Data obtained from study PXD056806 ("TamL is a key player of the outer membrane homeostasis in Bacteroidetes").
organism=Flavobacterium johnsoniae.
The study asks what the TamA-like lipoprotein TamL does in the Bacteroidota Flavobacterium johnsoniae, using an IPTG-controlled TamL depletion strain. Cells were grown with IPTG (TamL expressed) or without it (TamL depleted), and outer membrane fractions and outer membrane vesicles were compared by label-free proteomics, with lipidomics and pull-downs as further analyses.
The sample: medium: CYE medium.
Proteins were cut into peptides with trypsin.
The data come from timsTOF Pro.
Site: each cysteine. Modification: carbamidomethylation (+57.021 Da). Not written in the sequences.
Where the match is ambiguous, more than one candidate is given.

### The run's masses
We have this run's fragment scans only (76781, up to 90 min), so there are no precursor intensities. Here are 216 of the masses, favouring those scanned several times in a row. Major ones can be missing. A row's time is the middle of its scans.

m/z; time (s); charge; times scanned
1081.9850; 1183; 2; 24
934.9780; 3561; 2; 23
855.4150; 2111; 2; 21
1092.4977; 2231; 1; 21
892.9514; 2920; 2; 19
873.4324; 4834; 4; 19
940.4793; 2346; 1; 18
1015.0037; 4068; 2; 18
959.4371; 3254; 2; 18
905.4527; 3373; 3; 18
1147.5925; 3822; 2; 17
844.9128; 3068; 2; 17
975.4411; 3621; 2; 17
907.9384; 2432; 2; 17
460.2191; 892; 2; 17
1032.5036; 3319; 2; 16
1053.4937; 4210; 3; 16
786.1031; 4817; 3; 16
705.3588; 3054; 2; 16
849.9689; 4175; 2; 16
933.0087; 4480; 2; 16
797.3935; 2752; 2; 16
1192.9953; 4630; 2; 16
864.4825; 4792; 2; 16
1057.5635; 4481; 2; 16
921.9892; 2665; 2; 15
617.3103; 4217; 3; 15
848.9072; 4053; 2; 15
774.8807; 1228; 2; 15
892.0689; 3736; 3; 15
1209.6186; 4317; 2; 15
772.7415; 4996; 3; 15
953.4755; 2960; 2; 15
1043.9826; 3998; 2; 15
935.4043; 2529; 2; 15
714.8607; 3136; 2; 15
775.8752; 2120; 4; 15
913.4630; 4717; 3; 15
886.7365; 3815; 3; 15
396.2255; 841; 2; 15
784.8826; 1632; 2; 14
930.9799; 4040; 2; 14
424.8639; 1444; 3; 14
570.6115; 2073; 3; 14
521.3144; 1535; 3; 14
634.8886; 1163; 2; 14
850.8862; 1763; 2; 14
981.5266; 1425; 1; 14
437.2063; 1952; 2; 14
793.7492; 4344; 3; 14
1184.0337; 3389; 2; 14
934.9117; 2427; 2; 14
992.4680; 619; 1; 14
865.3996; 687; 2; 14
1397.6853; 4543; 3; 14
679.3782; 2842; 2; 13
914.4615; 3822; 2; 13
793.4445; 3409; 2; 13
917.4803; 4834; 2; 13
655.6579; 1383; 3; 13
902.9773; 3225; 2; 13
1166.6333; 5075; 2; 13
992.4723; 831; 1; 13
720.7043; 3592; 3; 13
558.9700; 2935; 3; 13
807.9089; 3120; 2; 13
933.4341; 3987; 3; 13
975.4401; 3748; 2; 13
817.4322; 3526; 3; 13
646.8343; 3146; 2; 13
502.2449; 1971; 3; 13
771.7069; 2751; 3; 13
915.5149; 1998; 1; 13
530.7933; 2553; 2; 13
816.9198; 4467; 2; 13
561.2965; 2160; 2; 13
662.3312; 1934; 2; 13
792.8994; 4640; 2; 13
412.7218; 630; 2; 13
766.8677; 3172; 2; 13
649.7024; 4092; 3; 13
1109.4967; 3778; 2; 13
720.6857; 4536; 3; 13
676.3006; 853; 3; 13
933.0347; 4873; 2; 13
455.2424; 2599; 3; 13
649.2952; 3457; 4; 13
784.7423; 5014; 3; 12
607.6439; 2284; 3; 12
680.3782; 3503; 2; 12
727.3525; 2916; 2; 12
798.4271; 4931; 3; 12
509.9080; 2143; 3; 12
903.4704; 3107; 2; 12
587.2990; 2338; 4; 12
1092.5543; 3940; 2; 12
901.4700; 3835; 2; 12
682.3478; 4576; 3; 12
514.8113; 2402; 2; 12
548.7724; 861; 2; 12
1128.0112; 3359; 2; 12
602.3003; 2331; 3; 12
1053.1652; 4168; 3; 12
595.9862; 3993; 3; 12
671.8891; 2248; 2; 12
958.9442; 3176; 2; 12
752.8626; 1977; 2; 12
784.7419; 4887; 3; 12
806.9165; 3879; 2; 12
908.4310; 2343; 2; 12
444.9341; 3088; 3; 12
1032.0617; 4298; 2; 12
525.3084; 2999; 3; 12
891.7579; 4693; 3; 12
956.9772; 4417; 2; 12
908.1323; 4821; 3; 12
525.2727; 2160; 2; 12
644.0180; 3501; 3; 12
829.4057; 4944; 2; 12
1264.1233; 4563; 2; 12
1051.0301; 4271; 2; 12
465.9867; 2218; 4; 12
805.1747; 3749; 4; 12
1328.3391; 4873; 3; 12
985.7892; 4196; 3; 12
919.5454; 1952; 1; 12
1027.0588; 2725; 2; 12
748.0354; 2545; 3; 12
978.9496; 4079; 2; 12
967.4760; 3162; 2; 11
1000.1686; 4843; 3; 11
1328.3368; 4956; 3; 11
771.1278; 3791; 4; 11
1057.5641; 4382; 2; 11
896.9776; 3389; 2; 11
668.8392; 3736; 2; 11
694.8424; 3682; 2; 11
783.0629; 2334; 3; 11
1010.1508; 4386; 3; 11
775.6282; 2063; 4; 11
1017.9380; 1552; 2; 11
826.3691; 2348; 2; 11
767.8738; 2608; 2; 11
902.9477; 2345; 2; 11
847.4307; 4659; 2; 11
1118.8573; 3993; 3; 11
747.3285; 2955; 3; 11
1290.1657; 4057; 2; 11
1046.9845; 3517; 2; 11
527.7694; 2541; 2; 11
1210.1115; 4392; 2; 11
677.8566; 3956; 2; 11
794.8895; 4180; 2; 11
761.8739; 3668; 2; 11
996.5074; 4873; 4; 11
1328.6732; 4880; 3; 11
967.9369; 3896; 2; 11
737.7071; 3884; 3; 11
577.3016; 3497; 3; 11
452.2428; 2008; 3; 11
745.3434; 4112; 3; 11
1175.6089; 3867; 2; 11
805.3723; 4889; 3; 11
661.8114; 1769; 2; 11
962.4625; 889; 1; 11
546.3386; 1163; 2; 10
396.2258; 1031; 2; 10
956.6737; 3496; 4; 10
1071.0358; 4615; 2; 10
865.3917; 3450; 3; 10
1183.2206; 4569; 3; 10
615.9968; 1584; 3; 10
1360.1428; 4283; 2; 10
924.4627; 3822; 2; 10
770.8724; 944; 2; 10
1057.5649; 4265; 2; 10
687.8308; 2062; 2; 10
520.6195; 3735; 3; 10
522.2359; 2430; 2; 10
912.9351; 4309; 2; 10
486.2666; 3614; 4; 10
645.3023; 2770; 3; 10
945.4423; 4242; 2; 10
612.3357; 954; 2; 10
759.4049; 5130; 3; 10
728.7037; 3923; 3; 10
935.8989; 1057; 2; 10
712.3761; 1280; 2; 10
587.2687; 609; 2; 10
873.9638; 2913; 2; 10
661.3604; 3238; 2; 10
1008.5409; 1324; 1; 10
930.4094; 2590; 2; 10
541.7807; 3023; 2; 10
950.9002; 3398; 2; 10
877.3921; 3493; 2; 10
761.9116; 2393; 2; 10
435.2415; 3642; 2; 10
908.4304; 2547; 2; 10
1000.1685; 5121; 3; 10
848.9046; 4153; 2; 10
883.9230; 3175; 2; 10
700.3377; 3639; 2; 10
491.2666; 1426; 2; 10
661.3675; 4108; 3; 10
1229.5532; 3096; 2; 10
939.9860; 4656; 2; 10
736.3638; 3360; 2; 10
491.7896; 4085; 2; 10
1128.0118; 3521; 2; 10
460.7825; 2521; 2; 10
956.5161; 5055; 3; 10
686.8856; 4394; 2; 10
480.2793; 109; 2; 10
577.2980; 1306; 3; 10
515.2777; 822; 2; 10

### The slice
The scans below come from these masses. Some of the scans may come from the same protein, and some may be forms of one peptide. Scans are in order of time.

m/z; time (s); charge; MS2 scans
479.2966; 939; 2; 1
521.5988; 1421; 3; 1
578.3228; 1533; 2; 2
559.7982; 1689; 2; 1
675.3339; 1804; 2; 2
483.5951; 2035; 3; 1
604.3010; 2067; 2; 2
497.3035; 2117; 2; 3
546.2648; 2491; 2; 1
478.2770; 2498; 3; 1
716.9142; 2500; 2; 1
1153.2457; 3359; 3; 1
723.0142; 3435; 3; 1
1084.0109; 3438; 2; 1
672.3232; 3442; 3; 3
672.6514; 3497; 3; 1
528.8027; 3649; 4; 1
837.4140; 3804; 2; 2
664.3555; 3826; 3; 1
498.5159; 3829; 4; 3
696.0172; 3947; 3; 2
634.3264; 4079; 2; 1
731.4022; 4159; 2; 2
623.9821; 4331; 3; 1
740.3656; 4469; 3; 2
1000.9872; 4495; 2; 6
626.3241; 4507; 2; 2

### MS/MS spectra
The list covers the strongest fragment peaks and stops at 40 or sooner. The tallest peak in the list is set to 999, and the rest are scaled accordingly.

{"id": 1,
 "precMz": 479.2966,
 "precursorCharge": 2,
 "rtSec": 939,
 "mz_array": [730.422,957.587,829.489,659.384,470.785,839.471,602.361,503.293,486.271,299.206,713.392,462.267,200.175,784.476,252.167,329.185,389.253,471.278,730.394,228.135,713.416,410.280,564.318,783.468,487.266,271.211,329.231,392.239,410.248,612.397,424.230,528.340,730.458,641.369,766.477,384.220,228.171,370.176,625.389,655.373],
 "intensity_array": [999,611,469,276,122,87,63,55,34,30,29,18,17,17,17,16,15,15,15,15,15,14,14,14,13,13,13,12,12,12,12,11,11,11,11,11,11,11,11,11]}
Call: KVANKELR
Probability: 90%
Source protein: Hypothetical lipoprotein (Fjoh_2799, A5FG54)
Matched peaks: 659.384 y5, 730.422 y6 +A, 829.489 y7 +V, 228.171 b2 +KV, 299.206 b3 +A, 783.468 b7, 392.239 b7^2, 641.369 y5-H2O, 713.392 y6-NH3, 200.175 a2, 271.211 a3, 470.785 parent-NH3^2, 957.587 parent

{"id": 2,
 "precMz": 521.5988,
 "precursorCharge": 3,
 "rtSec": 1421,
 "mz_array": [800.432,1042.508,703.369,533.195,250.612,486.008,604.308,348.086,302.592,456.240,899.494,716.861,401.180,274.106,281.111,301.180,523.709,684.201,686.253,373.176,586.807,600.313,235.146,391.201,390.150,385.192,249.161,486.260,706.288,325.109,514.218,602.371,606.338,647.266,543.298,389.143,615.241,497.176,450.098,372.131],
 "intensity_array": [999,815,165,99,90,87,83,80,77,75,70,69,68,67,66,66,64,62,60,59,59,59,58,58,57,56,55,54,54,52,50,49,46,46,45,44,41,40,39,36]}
Call: LYNGSEVPVDEKGR
Probability: 90%
Source protein: Enoyl-[acyl-carrier-protein] reductase [NADH] (fabV, A5FE91)
Matched peaks: 604.308 y5, 703.369 y6 +V, 800.432 y7 +P, 899.494 y8 +V, 586.807 y11^2 +GSE, 391.201 b3 +LYN, 647.266 b6-NH3, 249.161 a2, 274.106 int. GSE, 373.176 int. DEK

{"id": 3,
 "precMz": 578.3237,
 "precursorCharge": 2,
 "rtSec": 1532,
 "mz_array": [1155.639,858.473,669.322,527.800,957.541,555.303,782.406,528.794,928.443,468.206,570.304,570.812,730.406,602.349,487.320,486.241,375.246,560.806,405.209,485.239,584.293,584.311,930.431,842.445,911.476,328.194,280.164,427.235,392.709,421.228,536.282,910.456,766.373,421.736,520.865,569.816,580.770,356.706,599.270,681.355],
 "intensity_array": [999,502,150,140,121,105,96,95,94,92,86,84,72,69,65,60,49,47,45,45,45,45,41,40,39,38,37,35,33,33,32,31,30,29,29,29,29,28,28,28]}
Call: TPVQQDIQVK
Probability: 99%
Source protein: Probable protein-translocating porin PorT (SAMN05444388_101475, A0A1M6QV27)
Matched peaks: 487.320 y4, 602.349 y5 +D, 730.406 y6 +Q, 858.473 y7 +Q, 957.541 y8 +V, 527.800 y9^2 +P, 669.322 b6, 782.406 b7 +I, 910.456 b8 +Q, 356.706 y6-H2O^2, 421.228 y7-NH3^2, 280.164 b3-H2O, 536.282 b5-H2O, 569.816 parent-NH3^2, 1155.639 parent, 485.239 int. QQDI, 681.355 int. PVQQDI

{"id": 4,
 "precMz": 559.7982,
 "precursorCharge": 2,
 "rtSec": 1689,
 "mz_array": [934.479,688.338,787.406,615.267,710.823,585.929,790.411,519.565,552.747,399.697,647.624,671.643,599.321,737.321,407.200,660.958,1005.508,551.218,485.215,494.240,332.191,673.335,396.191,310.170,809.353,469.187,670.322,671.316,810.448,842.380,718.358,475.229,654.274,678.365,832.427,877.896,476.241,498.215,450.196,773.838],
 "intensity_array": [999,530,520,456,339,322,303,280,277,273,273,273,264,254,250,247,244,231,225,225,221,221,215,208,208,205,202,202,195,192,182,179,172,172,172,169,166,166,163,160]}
Call: IAFVGQNGQGK
Probability: 99%
Source protein: Probable ATP-binding protein YbiT (Fjoh_1860, A5FIR9)
Matched peaks: 688.338 y7, 934.479 y9 +FV, 1005.508 y10 +A, 332.191 b3 +IAF, 787.406 b8, 671.316 y7-NH3, 599.321 b6-NH3

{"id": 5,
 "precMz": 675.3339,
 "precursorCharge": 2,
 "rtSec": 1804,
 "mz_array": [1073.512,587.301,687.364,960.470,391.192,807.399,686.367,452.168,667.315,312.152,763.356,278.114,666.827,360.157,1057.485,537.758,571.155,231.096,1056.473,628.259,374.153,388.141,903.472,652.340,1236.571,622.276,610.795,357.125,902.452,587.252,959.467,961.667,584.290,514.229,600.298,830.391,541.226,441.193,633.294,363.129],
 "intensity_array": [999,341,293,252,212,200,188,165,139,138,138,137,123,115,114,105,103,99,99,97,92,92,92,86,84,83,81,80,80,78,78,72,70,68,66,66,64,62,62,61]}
Compared with scan 2, the neutral mass is about 213.12 Da lighter. Shared peaks include scan 2's b3. Moved by the same mass: that scan's y7 to 587.301 (y5 here), y8 to 686.367 (y6 here).
Call: LYNGSEVPVDEK
Probability: 99%
Source protein: Enoyl-[acyl-carrier-protein] reductase [NADH] (fabV, A5FE91)
Matched peaks: 587.301 y5, 686.367 y6 +V, 902.452 y8 +SE, 1073.512 y10 +NG, 1236.571 y11 +Y, 391.192 b3 +LYN, 763.356 b7, 959.467 b9 +PV, 374.153 y3-NH3, 1056.473 y10-NH3, 1057.485 b10-NH3, 666.827 parent-NH3^2, 278.114 int. YN, 312.152 int. PVD, 388.141 int. NGSE, 441.193 int. PVDE

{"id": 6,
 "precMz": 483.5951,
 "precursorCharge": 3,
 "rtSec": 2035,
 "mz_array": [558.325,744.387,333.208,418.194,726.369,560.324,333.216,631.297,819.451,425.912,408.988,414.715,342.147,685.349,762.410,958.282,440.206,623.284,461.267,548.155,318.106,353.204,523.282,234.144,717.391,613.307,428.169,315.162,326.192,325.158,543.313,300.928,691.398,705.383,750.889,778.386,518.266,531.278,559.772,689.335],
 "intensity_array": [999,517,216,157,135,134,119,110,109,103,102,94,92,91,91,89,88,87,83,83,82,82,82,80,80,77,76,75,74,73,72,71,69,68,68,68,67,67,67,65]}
Call: IKSDVSGGFPQVSK
Probability: 99%
Source protein: Hypothetical lipoprotein (Fjoh_1407, A5FK33)
Matched peaks: 234.144 y2 +SK, 333.216 y3 +V, 461.267 y4 +Q, 558.325 y5 +P, 705.383 y6 +F, 353.204 y6^2, 762.410 y7 +G, 819.451 y8 +G, 543.313 b5, 744.387 b8 +SGG, 726.369 b8-H2O

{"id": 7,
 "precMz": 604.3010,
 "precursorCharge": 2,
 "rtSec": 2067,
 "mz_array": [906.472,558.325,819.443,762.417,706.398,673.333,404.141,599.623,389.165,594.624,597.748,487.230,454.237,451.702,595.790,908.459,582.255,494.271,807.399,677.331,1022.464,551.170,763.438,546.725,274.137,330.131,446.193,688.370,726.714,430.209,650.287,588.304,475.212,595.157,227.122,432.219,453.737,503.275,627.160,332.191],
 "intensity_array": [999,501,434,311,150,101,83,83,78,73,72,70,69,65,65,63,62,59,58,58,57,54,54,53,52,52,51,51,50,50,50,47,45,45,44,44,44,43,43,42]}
Compared with scan 6, this peptide measures about 241.18 Da lighter. Recurring here: scan 6's y5, y7 and y8.
Call: SDVSGGFPQVSK
Probability: 90%
Source protein: Hypothetical lipoprotein (Fjoh_1407, A5FK33)
Matched peaks: 558.325 y5, 762.417 y7 +GF, 819.443 y8 +G, 906.472 y9 +S, 453.737 y9^2, 503.275 y10^2 +V, 389.165 b4, 446.193 b5 +G, 650.287 b7 +GF, 688.370 y6-NH3, 494.271 y10-H2O^2, 274.137 a3, 595.790 parent-NH3^2, 430.209 int. GFPQ

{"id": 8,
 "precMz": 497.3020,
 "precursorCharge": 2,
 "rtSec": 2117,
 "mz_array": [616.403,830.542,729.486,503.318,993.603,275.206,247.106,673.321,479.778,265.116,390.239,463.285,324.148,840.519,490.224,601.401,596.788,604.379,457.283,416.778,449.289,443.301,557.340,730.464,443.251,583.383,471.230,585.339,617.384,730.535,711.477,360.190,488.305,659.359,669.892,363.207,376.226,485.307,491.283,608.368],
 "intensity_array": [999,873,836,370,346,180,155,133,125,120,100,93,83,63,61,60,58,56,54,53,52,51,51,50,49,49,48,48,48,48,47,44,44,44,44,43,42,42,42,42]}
Call: YTLLIDKK
Probability: 99%
Source protein: Hypothetical lipoprotein (Fjoh_1407, A5FK33)
Matched peaks: 275.206 y2 +KK, 390.239 y3 +D, 503.318 y4 +I, 616.403 y5 +L, 729.486 y6 +L, 830.542 y7 +T, 265.116 b2 +YT, 491.283 b4 +LL, 604.379 b5 +I, 485.307 y4-H2O, 711.477 y6-H2O, 247.106 b2-H2O, 360.190 b3-H2O, 488.305 parent-H2O^2, 993.603 parent

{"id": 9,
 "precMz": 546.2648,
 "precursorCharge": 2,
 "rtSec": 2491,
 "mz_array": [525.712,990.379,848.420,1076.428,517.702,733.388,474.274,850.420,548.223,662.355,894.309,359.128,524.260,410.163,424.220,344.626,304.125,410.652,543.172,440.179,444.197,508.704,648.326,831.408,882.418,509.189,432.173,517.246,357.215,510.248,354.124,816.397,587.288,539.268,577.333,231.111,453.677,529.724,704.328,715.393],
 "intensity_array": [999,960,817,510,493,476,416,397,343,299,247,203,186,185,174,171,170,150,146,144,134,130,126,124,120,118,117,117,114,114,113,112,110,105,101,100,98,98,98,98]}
Call: GWDASTPMVK
Probability: 90%
Source protein: Hypothetical lipoprotein (Fjoh_1407, A5FK33)
Matched peaks: 474.274 y4, 662.355 y6 +ST, 733.388 y7 +A, 848.420 y8 +D, 715.393 y7-H2O, 831.408 y8-NH3

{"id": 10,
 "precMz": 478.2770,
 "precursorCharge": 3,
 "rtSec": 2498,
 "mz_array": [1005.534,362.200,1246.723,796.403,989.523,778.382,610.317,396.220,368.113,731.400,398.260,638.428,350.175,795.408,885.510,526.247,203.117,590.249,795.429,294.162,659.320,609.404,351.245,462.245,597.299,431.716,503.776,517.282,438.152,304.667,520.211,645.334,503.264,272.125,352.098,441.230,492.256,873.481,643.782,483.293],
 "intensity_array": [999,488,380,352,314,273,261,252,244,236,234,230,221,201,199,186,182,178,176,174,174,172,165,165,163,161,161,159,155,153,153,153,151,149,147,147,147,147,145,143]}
Call: SVLKPIGQTFTNK
Probability: 90%
Source protein: Enoyl-[acyl-carrier-protein] reductase [NADH] (fabV, A5FE91)
Matched peaks: 362.200 y3 +TNK, 610.317 y5 +TF, 795.408 y7 +GQ, 1005.534 y9 +PI, 503.264 y9^2, 1246.723 y11 +LK, 638.428 b6, 778.382 y7-NH3, 396.220 int. PIGQ

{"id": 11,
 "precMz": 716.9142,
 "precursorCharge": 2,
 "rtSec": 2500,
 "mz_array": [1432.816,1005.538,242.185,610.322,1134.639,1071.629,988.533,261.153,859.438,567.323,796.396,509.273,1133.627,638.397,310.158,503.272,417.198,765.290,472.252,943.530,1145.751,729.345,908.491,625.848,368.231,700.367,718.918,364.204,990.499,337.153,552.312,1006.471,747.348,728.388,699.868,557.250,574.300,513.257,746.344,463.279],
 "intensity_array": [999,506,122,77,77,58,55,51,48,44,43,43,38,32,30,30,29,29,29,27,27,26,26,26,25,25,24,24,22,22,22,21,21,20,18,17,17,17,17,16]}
Same neutral mass as scan 10, in a different charge state and at about the same time. Shared peaks include scan 10's y5, y9 and y9^2.
Call: SVLKPIGQTFTNK
Probability: 99%
Source protein: Enoyl-[acyl-carrier-protein] reductase [NADH] (fabV, A5FE91)
Matched peaks: 261.153 y2 +NK, 509.273 y4 +FT, 610.322 y5 +T, 908.491 y8 +IGQ, 1005.538 y9 +P, 503.272 y9^2, 1133.627 y10 +K, 567.323 y10^2, 1071.629 b10, 1432.816 parent

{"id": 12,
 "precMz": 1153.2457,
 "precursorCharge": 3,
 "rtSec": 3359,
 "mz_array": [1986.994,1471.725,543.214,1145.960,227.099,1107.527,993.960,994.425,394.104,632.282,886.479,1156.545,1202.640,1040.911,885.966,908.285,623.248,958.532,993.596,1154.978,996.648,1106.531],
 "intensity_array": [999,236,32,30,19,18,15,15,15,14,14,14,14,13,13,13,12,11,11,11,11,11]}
Call: no reliable match

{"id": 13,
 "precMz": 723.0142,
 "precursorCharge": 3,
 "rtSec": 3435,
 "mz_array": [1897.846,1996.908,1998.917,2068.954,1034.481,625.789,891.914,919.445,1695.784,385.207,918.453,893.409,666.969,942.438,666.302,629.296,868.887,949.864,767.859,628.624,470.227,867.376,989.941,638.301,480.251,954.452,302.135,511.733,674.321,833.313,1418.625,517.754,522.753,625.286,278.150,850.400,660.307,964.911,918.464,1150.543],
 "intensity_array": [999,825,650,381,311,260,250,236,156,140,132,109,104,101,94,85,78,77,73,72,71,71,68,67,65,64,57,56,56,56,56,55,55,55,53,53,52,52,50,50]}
Call: VAVDSYDDRIDPVGACVGMK
Probability: 90%
Source protein: Transcription termination/antitermination protein NusA (nusA, A0A1M5G7I2)
Matched peaks: 278.150 y2 +MK, 918.453 y9, 1695.784 y15, 891.914 y16^2 +S, 1897.846 y17 +D, 1996.908 y18 +V, 1034.481 y19^2 +A, 385.207 b4, 625.286 b11^2, 989.941 y18-H2O^2, 302.135 int. VDS

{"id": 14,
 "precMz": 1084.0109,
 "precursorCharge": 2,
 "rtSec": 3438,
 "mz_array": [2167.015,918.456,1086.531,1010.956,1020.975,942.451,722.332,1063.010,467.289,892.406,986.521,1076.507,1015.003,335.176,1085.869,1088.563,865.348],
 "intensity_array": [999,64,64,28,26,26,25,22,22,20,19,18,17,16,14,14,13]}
Call: VAVDSYDDRIDPVGACVGMK
Probability: 90%
Source protein: Transcription termination/antitermination protein NusA (nusA, A0A1M5G7I2)
Matched peaks: 335.176 y3 +GMK, 722.332 y7, 918.456 y9 +PV, 865.348 b8, 1010.956 b19^2, 2167.015 parent

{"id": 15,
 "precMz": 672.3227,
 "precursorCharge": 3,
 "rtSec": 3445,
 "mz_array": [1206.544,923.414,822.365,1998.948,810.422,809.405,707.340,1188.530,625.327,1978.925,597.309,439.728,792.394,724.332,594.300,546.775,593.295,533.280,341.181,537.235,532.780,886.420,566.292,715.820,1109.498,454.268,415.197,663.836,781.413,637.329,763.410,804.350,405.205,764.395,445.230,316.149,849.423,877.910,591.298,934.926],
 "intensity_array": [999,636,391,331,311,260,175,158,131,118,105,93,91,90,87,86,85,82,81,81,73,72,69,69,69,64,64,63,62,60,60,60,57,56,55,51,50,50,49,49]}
Call: DKPINGPSPWTDNIDSMK
Probability: 99%
Source protein: Probable protein-translocating porin PorT (SAMN05444388_101475, A0A1M6QV27)
Matched peaks: 593.295 y5, 707.340 y6 +N, 822.365 y7 +D, 923.414 y8 +T, 1109.498 y9 +W, 1206.544 y10 +P, 724.332 y13^2 +GPS, 886.420 y16^2 +PIN, 341.181 b3 +DKP, 454.268 b4 +I, 625.327 b6 +NG, 809.405 b8 +PS, 405.205 b8^2, 546.775 b10^2 +PW, 597.309 b11^2 +T, 934.926 b17^2, 804.350 y7-H2O, 1188.530 y10-H2O, 715.820 y13-NH3^2, 877.910 y16-NH3^2, 792.394 b8-NH3, 445.230 b9-NH3^2, 316.149 int. IDS, 566.292 int. PINGPS

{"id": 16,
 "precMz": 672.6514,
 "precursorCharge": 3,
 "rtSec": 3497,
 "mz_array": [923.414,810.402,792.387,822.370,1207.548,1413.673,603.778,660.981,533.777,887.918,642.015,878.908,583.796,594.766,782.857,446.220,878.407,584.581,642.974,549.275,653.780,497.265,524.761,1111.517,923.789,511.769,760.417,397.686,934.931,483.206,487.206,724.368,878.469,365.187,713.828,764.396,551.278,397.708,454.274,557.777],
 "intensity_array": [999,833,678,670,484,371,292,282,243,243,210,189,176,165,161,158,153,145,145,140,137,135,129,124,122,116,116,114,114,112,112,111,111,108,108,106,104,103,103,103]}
Compared with scan 15, the neutral mass is about 0.99 Da heavier. Shared peaks include that scan's y7 and y8. Moved by the same mass: scan 15's b8 to 810.402.
Call: DKPIN[Deamidated]GPSPWTDNIDSMK
Probability: 85%
Source protein: Probable protein-translocating porin PorT (SAMN05444388_101475, A0A1M6QV27)
Matched peaks: 365.187 y3 +SMK, 822.370 y7, 923.414 y8 +T, 603.778 y10^2 +PW, 810.402 b8, 878.407 y16-NH3^2, 792.387 b8-H2O, 878.908 y16-NH3^2 iso1

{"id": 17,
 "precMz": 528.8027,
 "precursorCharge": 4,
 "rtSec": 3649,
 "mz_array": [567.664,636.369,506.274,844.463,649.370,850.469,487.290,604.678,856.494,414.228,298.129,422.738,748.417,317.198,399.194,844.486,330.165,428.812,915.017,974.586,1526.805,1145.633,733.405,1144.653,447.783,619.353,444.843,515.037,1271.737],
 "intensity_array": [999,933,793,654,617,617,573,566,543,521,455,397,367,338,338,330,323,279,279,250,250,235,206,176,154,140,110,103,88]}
Call: GIIESVELKGNKPQIIMSR
Probability: 90%
Source protein: Transcription termination/antitermination protein NusA (nusA, A0A1M5G7I2)
Matched peaks: 506.274 y4, 619.353 y5 +I, 844.463 y7 +PQ, 422.738 y7^2, 1271.737 y11, 636.369 y11^2, 850.469 y15^2, 915.017 y16^2 +E, 414.228 y7-NH3^2, 748.417 y13-H2O^2, 330.165 int. IES

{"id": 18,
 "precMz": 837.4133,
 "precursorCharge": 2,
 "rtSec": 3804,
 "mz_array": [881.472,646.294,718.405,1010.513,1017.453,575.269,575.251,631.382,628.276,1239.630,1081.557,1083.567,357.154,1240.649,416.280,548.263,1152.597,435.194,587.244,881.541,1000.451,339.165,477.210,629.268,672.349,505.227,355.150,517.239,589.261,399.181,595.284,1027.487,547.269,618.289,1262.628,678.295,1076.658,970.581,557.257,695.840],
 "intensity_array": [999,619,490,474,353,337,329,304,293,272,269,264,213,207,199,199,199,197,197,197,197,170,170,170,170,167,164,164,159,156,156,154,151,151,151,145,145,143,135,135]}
Call: FTWSAAEYSTNVAVK
Probability: 99%
Source protein: Hypothetical lipoprotein (Fjoh_1407, A5FK33)
Matched peaks: 416.280 y4, 631.382 y6 +TN, 718.405 y7 +S, 881.472 y8 +Y, 1010.513 y9 +E, 1081.557 y10 +A, 1152.597 y11 +A, 1239.630 y12 +S, 575.269 b5-H2O, 646.294 b6-H2O

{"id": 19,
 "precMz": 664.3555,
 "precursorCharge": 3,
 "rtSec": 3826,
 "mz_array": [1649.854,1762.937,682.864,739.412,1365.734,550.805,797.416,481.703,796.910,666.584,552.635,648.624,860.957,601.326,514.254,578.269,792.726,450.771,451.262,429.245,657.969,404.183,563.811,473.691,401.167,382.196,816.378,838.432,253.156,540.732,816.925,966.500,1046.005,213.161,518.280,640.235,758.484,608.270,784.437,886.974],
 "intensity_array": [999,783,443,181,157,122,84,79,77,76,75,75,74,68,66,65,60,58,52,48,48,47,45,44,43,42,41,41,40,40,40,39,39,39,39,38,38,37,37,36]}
Call: DIIGDIYTAEVHHVRPR
Probability: 99%
Source protein: Transcription termination/antitermination protein NusA (nusA, A0A1M5G7I2)
Matched peaks: 450.771 y7^2, 550.805 y9^2 +AE, 601.326 y10^2 +T, 682.864 y11^2 +Y, 739.412 y12^2 +I, 796.910 y13^2 +D, 1649.854 y14 +G, 1762.937 y15 +I, 514.254 b5, 784.437 y6-NH3, 816.925 y14-NH3^2, 797.416 y13^2 iso1

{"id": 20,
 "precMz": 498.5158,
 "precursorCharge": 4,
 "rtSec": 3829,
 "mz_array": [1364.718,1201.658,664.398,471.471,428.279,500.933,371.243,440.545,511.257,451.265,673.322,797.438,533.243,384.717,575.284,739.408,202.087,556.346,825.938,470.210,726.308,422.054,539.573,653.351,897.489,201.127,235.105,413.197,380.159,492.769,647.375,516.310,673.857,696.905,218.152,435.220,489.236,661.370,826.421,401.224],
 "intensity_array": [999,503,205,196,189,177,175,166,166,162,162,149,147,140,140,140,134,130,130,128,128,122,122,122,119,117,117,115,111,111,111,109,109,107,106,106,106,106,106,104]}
Call: DIIGDIYTAEVHHVRPR
Probability: 90%
Source protein: Transcription termination/antitermination protein NusA (nusA, A0A1M5G7I2)
Matched peaks: 428.279 y3 +RPR, 664.398 y5 +HV, 1201.658 y10, 401.224 y10^3, 1364.718 y11 +Y, 739.408 y12^2 +I, 647.375 y5-NH3, 673.857 y11-H2O^2, 201.127 a2

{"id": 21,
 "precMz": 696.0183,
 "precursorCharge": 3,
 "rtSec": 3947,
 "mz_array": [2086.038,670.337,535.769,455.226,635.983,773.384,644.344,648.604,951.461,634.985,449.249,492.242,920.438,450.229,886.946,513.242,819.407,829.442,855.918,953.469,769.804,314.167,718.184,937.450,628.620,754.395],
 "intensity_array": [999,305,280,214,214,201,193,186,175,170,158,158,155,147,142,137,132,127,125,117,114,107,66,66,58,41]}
Call: IAETEKYPHVTFFFSGGR
Probability: 60%
Source protein: 2,3-bisphosphoglycerate-independent phosphoglycerate mutase (gpmI, A5FJ26), if the peptide is right
Matched peaks: 670.337 y6, 886.946 y15^2, 951.461 y16^2 +E, 314.167 b3 +IAE, 855.918 b14^2, 773.384 b13-H2O^2, 2086.038 parent

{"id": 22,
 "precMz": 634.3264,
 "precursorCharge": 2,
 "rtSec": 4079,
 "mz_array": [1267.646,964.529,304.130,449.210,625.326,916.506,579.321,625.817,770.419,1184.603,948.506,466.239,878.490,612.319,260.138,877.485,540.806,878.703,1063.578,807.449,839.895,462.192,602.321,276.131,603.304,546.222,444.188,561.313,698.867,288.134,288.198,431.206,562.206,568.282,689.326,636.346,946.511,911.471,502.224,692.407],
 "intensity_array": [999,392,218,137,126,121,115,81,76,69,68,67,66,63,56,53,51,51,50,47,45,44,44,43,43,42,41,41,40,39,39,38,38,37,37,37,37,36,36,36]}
Call: GM[Oxidation]FGITDELIR
Probability: 90%
Source protein: Probable protein-translocating porin PorT (SAMN05444388_101475, A0A1M6QV27)
Matched peaks: 288.198 y2 +IR, 916.506 y8, 1063.578 y9 +F, 288.134 b3-CH4SO, 602.321 parent-CH4SO^2, 625.326 parent-H2O^2, 625.817 parent-NH3^2

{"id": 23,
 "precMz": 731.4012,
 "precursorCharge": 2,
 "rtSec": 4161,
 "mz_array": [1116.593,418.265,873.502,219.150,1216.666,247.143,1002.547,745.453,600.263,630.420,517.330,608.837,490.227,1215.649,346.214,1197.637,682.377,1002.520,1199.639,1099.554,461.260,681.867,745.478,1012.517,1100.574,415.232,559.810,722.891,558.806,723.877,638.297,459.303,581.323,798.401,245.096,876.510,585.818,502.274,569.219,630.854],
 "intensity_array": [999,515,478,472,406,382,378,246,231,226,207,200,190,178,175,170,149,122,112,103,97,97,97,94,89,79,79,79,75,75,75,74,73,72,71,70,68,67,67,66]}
Call: VFVNEENLVSAIK
Probability: 99%
Source protein: Hypothetical lipoprotein (Fjoh_2799, A5FG54)
Matched peaks: 418.265 y4, 517.330 y5 +V, 630.420 y6 +L, 873.502 y8 +EN, 1002.547 y9 +E, 1116.593 y10 +N, 558.806 y10^2, 1215.649 y11 +V, 681.867 y12^2 +F, 247.143 b2 +VF, 346.214 b3 +V, 1099.554 y10-NH3, 1197.637 y11-H2O, 219.150 a2, 722.891 parent-NH3^2, 490.227 int. FVNE

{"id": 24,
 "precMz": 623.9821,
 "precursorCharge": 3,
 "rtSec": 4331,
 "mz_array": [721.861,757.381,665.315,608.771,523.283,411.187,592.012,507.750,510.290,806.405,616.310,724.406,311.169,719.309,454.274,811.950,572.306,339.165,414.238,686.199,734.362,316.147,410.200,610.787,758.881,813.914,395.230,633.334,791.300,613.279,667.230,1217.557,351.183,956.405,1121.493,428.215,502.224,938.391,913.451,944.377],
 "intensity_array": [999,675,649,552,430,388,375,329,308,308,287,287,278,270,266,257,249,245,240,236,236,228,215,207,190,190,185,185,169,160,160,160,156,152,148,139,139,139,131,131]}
Call: ENLALIDSFSEFKDNK
Probability: 90%
Source protein: Transcription termination/antitermination protein NusA (nusA, A0A1M5G7I2)
Matched peaks: 507.750 y8^2, 608.771 y10^2 +DS, 665.315 y11^2 +I, 721.861 y12^2 +L, 757.381 y13^2 +A, 813.914 y14^2 +L, 428.215 b4, 633.334 y5-H2O, 339.165 b3-H2O, 410.200 b4-H2O, 411.187 b4-NH3, 523.283 b5-H2O

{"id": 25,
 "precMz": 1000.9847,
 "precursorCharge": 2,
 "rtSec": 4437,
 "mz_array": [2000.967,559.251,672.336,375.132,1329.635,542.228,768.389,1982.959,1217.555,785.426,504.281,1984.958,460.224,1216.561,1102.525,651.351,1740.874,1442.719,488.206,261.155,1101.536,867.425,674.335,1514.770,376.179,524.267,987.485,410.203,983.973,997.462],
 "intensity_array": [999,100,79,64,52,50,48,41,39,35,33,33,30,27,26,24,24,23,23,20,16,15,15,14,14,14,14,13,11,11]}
Call: MENLALIDSFSEFKDNK
Probability: 99%
Source protein: Transcription termination/antitermination protein NusA (nusA, A0A1M5G7I2)
Matched peaks: 261.155 y2 +NK, 376.179 y3 +D, 504.281 y4 +K, 651.351 y5 +F, 867.425 y7 +SE, 1101.536 y9 +SF, 1216.561 y10 +D, 1329.635 y11 +I, 1442.719 y12 +L, 1740.874 y15 +NLA, 375.132 b3 +MEN, 559.251 b5 +LA, 672.336 b6 +L, 785.426 b7 +I, 987.485 b9 +DS, 997.462 y8-NH3, 542.228 b5-NH3, 768.389 b7-NH3, 2000.967 parent, 1217.555 y10 iso1

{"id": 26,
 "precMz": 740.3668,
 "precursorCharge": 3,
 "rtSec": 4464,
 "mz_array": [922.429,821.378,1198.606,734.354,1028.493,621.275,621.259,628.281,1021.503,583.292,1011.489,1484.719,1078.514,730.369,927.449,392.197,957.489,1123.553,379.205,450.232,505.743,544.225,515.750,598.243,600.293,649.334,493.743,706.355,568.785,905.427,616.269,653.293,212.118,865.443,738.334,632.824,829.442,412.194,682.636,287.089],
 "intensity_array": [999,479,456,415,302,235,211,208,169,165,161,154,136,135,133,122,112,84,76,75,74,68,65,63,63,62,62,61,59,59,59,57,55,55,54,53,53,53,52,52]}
Call: SAFNAHIWTLGVTSLNDGGMK
Probability: 99%
Source protein: Hypothetical lipoprotein (Fjoh_1407, A5FK33)
Matched peaks: 392.197 y4, 621.259 y6 +ND, 734.354 y7 +L, 821.378 y8 +S, 922.429 y9 +T, 1021.503 y10 +V, 1078.514 y11 +G, 957.489 y18^2, 628.281 b6, 927.449 b8 +IW, 1028.493 b9 +T, 1198.606 b11 +LG, 649.334 b12^2 +V, 505.743 b9-H2O^2, 1123.553 b10-H2O

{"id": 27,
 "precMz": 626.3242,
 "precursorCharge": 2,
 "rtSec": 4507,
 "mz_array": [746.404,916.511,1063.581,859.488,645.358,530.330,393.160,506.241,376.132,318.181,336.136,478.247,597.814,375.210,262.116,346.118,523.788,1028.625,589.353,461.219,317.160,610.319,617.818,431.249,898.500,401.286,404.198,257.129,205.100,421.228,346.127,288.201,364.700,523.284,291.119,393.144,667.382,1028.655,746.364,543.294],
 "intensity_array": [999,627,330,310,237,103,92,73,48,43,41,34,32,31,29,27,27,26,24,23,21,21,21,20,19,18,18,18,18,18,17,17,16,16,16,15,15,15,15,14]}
Relative to scan 22, this peptide measures about 16.00 Da lighter. Shared peaks include that scan's y2, y8 and y9.
Call: GMFGITDELIR
Probability: 99%
Source protein: Probable protein-translocating porin PorT (SAMN05444388_101475, A0A1M6QV27)
Matched peaks: 288.201 y2 +IR, 401.286 y3 +L, 530.330 y4 +E, 645.358 y5 +D, 746.404 y6 +T, 859.488 y7 +I, 916.511 y8 +G, 1063.581 y9 +F, 597.814 y10^2 +M, 336.136 b3 +GMF, 393.160 b4 +G, 506.241 b5 +I, 364.700 y6-H2O^2, 898.500 y8-H2O, 523.284 y9-H2O^2, 478.247 a5, 617.818 parent-NH3^2, 318.181 int. FGI, 346.127 int. TDE

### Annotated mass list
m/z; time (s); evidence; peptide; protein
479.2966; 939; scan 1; KVANKELR; Hypothetical lipoprotein (A5FG54)
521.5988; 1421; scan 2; LYNGSEVPVDEKGR; fabV
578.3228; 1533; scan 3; TPVQQDIQVK; Probable protein-translocating porin PorT (A0A1M6QV27)
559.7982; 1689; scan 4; IAFVGQNGQGK; Probable ATP-binding protein YbiT (A5FIR9)
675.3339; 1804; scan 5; LYNGSEVPVDEK; fabV
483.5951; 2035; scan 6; IKSDVSGGFPQVSK; Hypothetical lipoprotein (A5FK33)
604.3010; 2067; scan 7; SDVSGGFPQVSK; Hypothetical lipoprotein (A5FK33)
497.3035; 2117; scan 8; YTLLIDKK; Hypothetical lipoprotein (A5FK33)
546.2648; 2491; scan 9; GWDASTPMVK; Hypothetical lipoprotein (A5FK33)
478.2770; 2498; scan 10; SVLKPIGQTFTNK; fabV
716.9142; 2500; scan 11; SVLKPIGQTFTNK; fabV
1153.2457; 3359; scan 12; no label; -
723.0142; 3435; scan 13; VAVDSYDDRIDPVGACVGMK; nusA
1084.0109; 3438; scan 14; VAVDSYDDRIDPVGACVGMK; nusA
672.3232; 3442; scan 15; DKPINGPSPWTDNIDSMK; Probable protein-translocating porin PorT (A0A1M6QV27)
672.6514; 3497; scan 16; DKPIN[Deamidated]GPSPWTDNIDSMK; Probable protein-translocating porin PorT (A0A1M6QV27)
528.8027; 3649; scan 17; GIIESVELKGNKPQIIMSR; nusA
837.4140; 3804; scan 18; FTWSAAEYSTNVAVK; Hypothetical lipoprotein (A5FK33)
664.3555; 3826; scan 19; DIIGDIYTAEVHHVRPR; nusA
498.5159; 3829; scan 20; DIIGDIYTAEVHHVRPR; nusA
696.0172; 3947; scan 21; IAETEKYPHVTFFFSGGR (uncertain); gpmI, if the peptide is right
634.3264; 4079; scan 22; GM[Oxidation]FGITDELIR; Probable protein-translocating porin PorT (A0A1M6QV27)
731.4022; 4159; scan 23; VFVNEENLVSAIK; Hypothetical lipoprotein (A5FG54)
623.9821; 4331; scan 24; ENLALIDSFSEFKDNK; nusA
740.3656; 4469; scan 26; SAFNAHIWTLGVTSLNDGGMK; Hypothetical lipoprotein (A5FK33)
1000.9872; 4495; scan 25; MENLALIDSFSEFKDNK; nusA
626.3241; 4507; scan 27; GMFGITDELIR; Probable protein-translocating porin PorT (A0A1M6QV27)

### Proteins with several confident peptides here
- Scans 1 and 23: 2 peptides of Hypothetical lipoprotein (Fjoh_2799, A5FG54). These scans cover residues 126-146 of its 161 residues.
- Scans 2, 5, 10 and 11: 3 peptides of Enoyl-[acyl-carrier-protein] reductase [NADH] (fabV, A5FE91). These scans cover residues 154-166 and 315-328 of its 396 residues.
- Scans 3, 15, 16, 22 and 27: 3 peptides of Probable protein-translocating porin PorT (SAMN05444388_101475, A0A1M6QV27). These scans cover residues 60-69 and 198-226 of its 237 residues.
- Scans 6, 7, 8, 9, 18 and 26: 6 peptides of Hypothetical lipoprotein (Fjoh_1407, A5FK33). These scans cover residues 61-83, 131-144 and 286-316 of its 366 residues.
- Scans 13, 14, 17, 19, 20, 24 and 25: 5 peptides of Transcription termination/antitermination protein NusA (nusA, A0A1M5G7I2). These scans cover residues 1-17, 135-151, 184-202 and 239-258 of its 417 residues.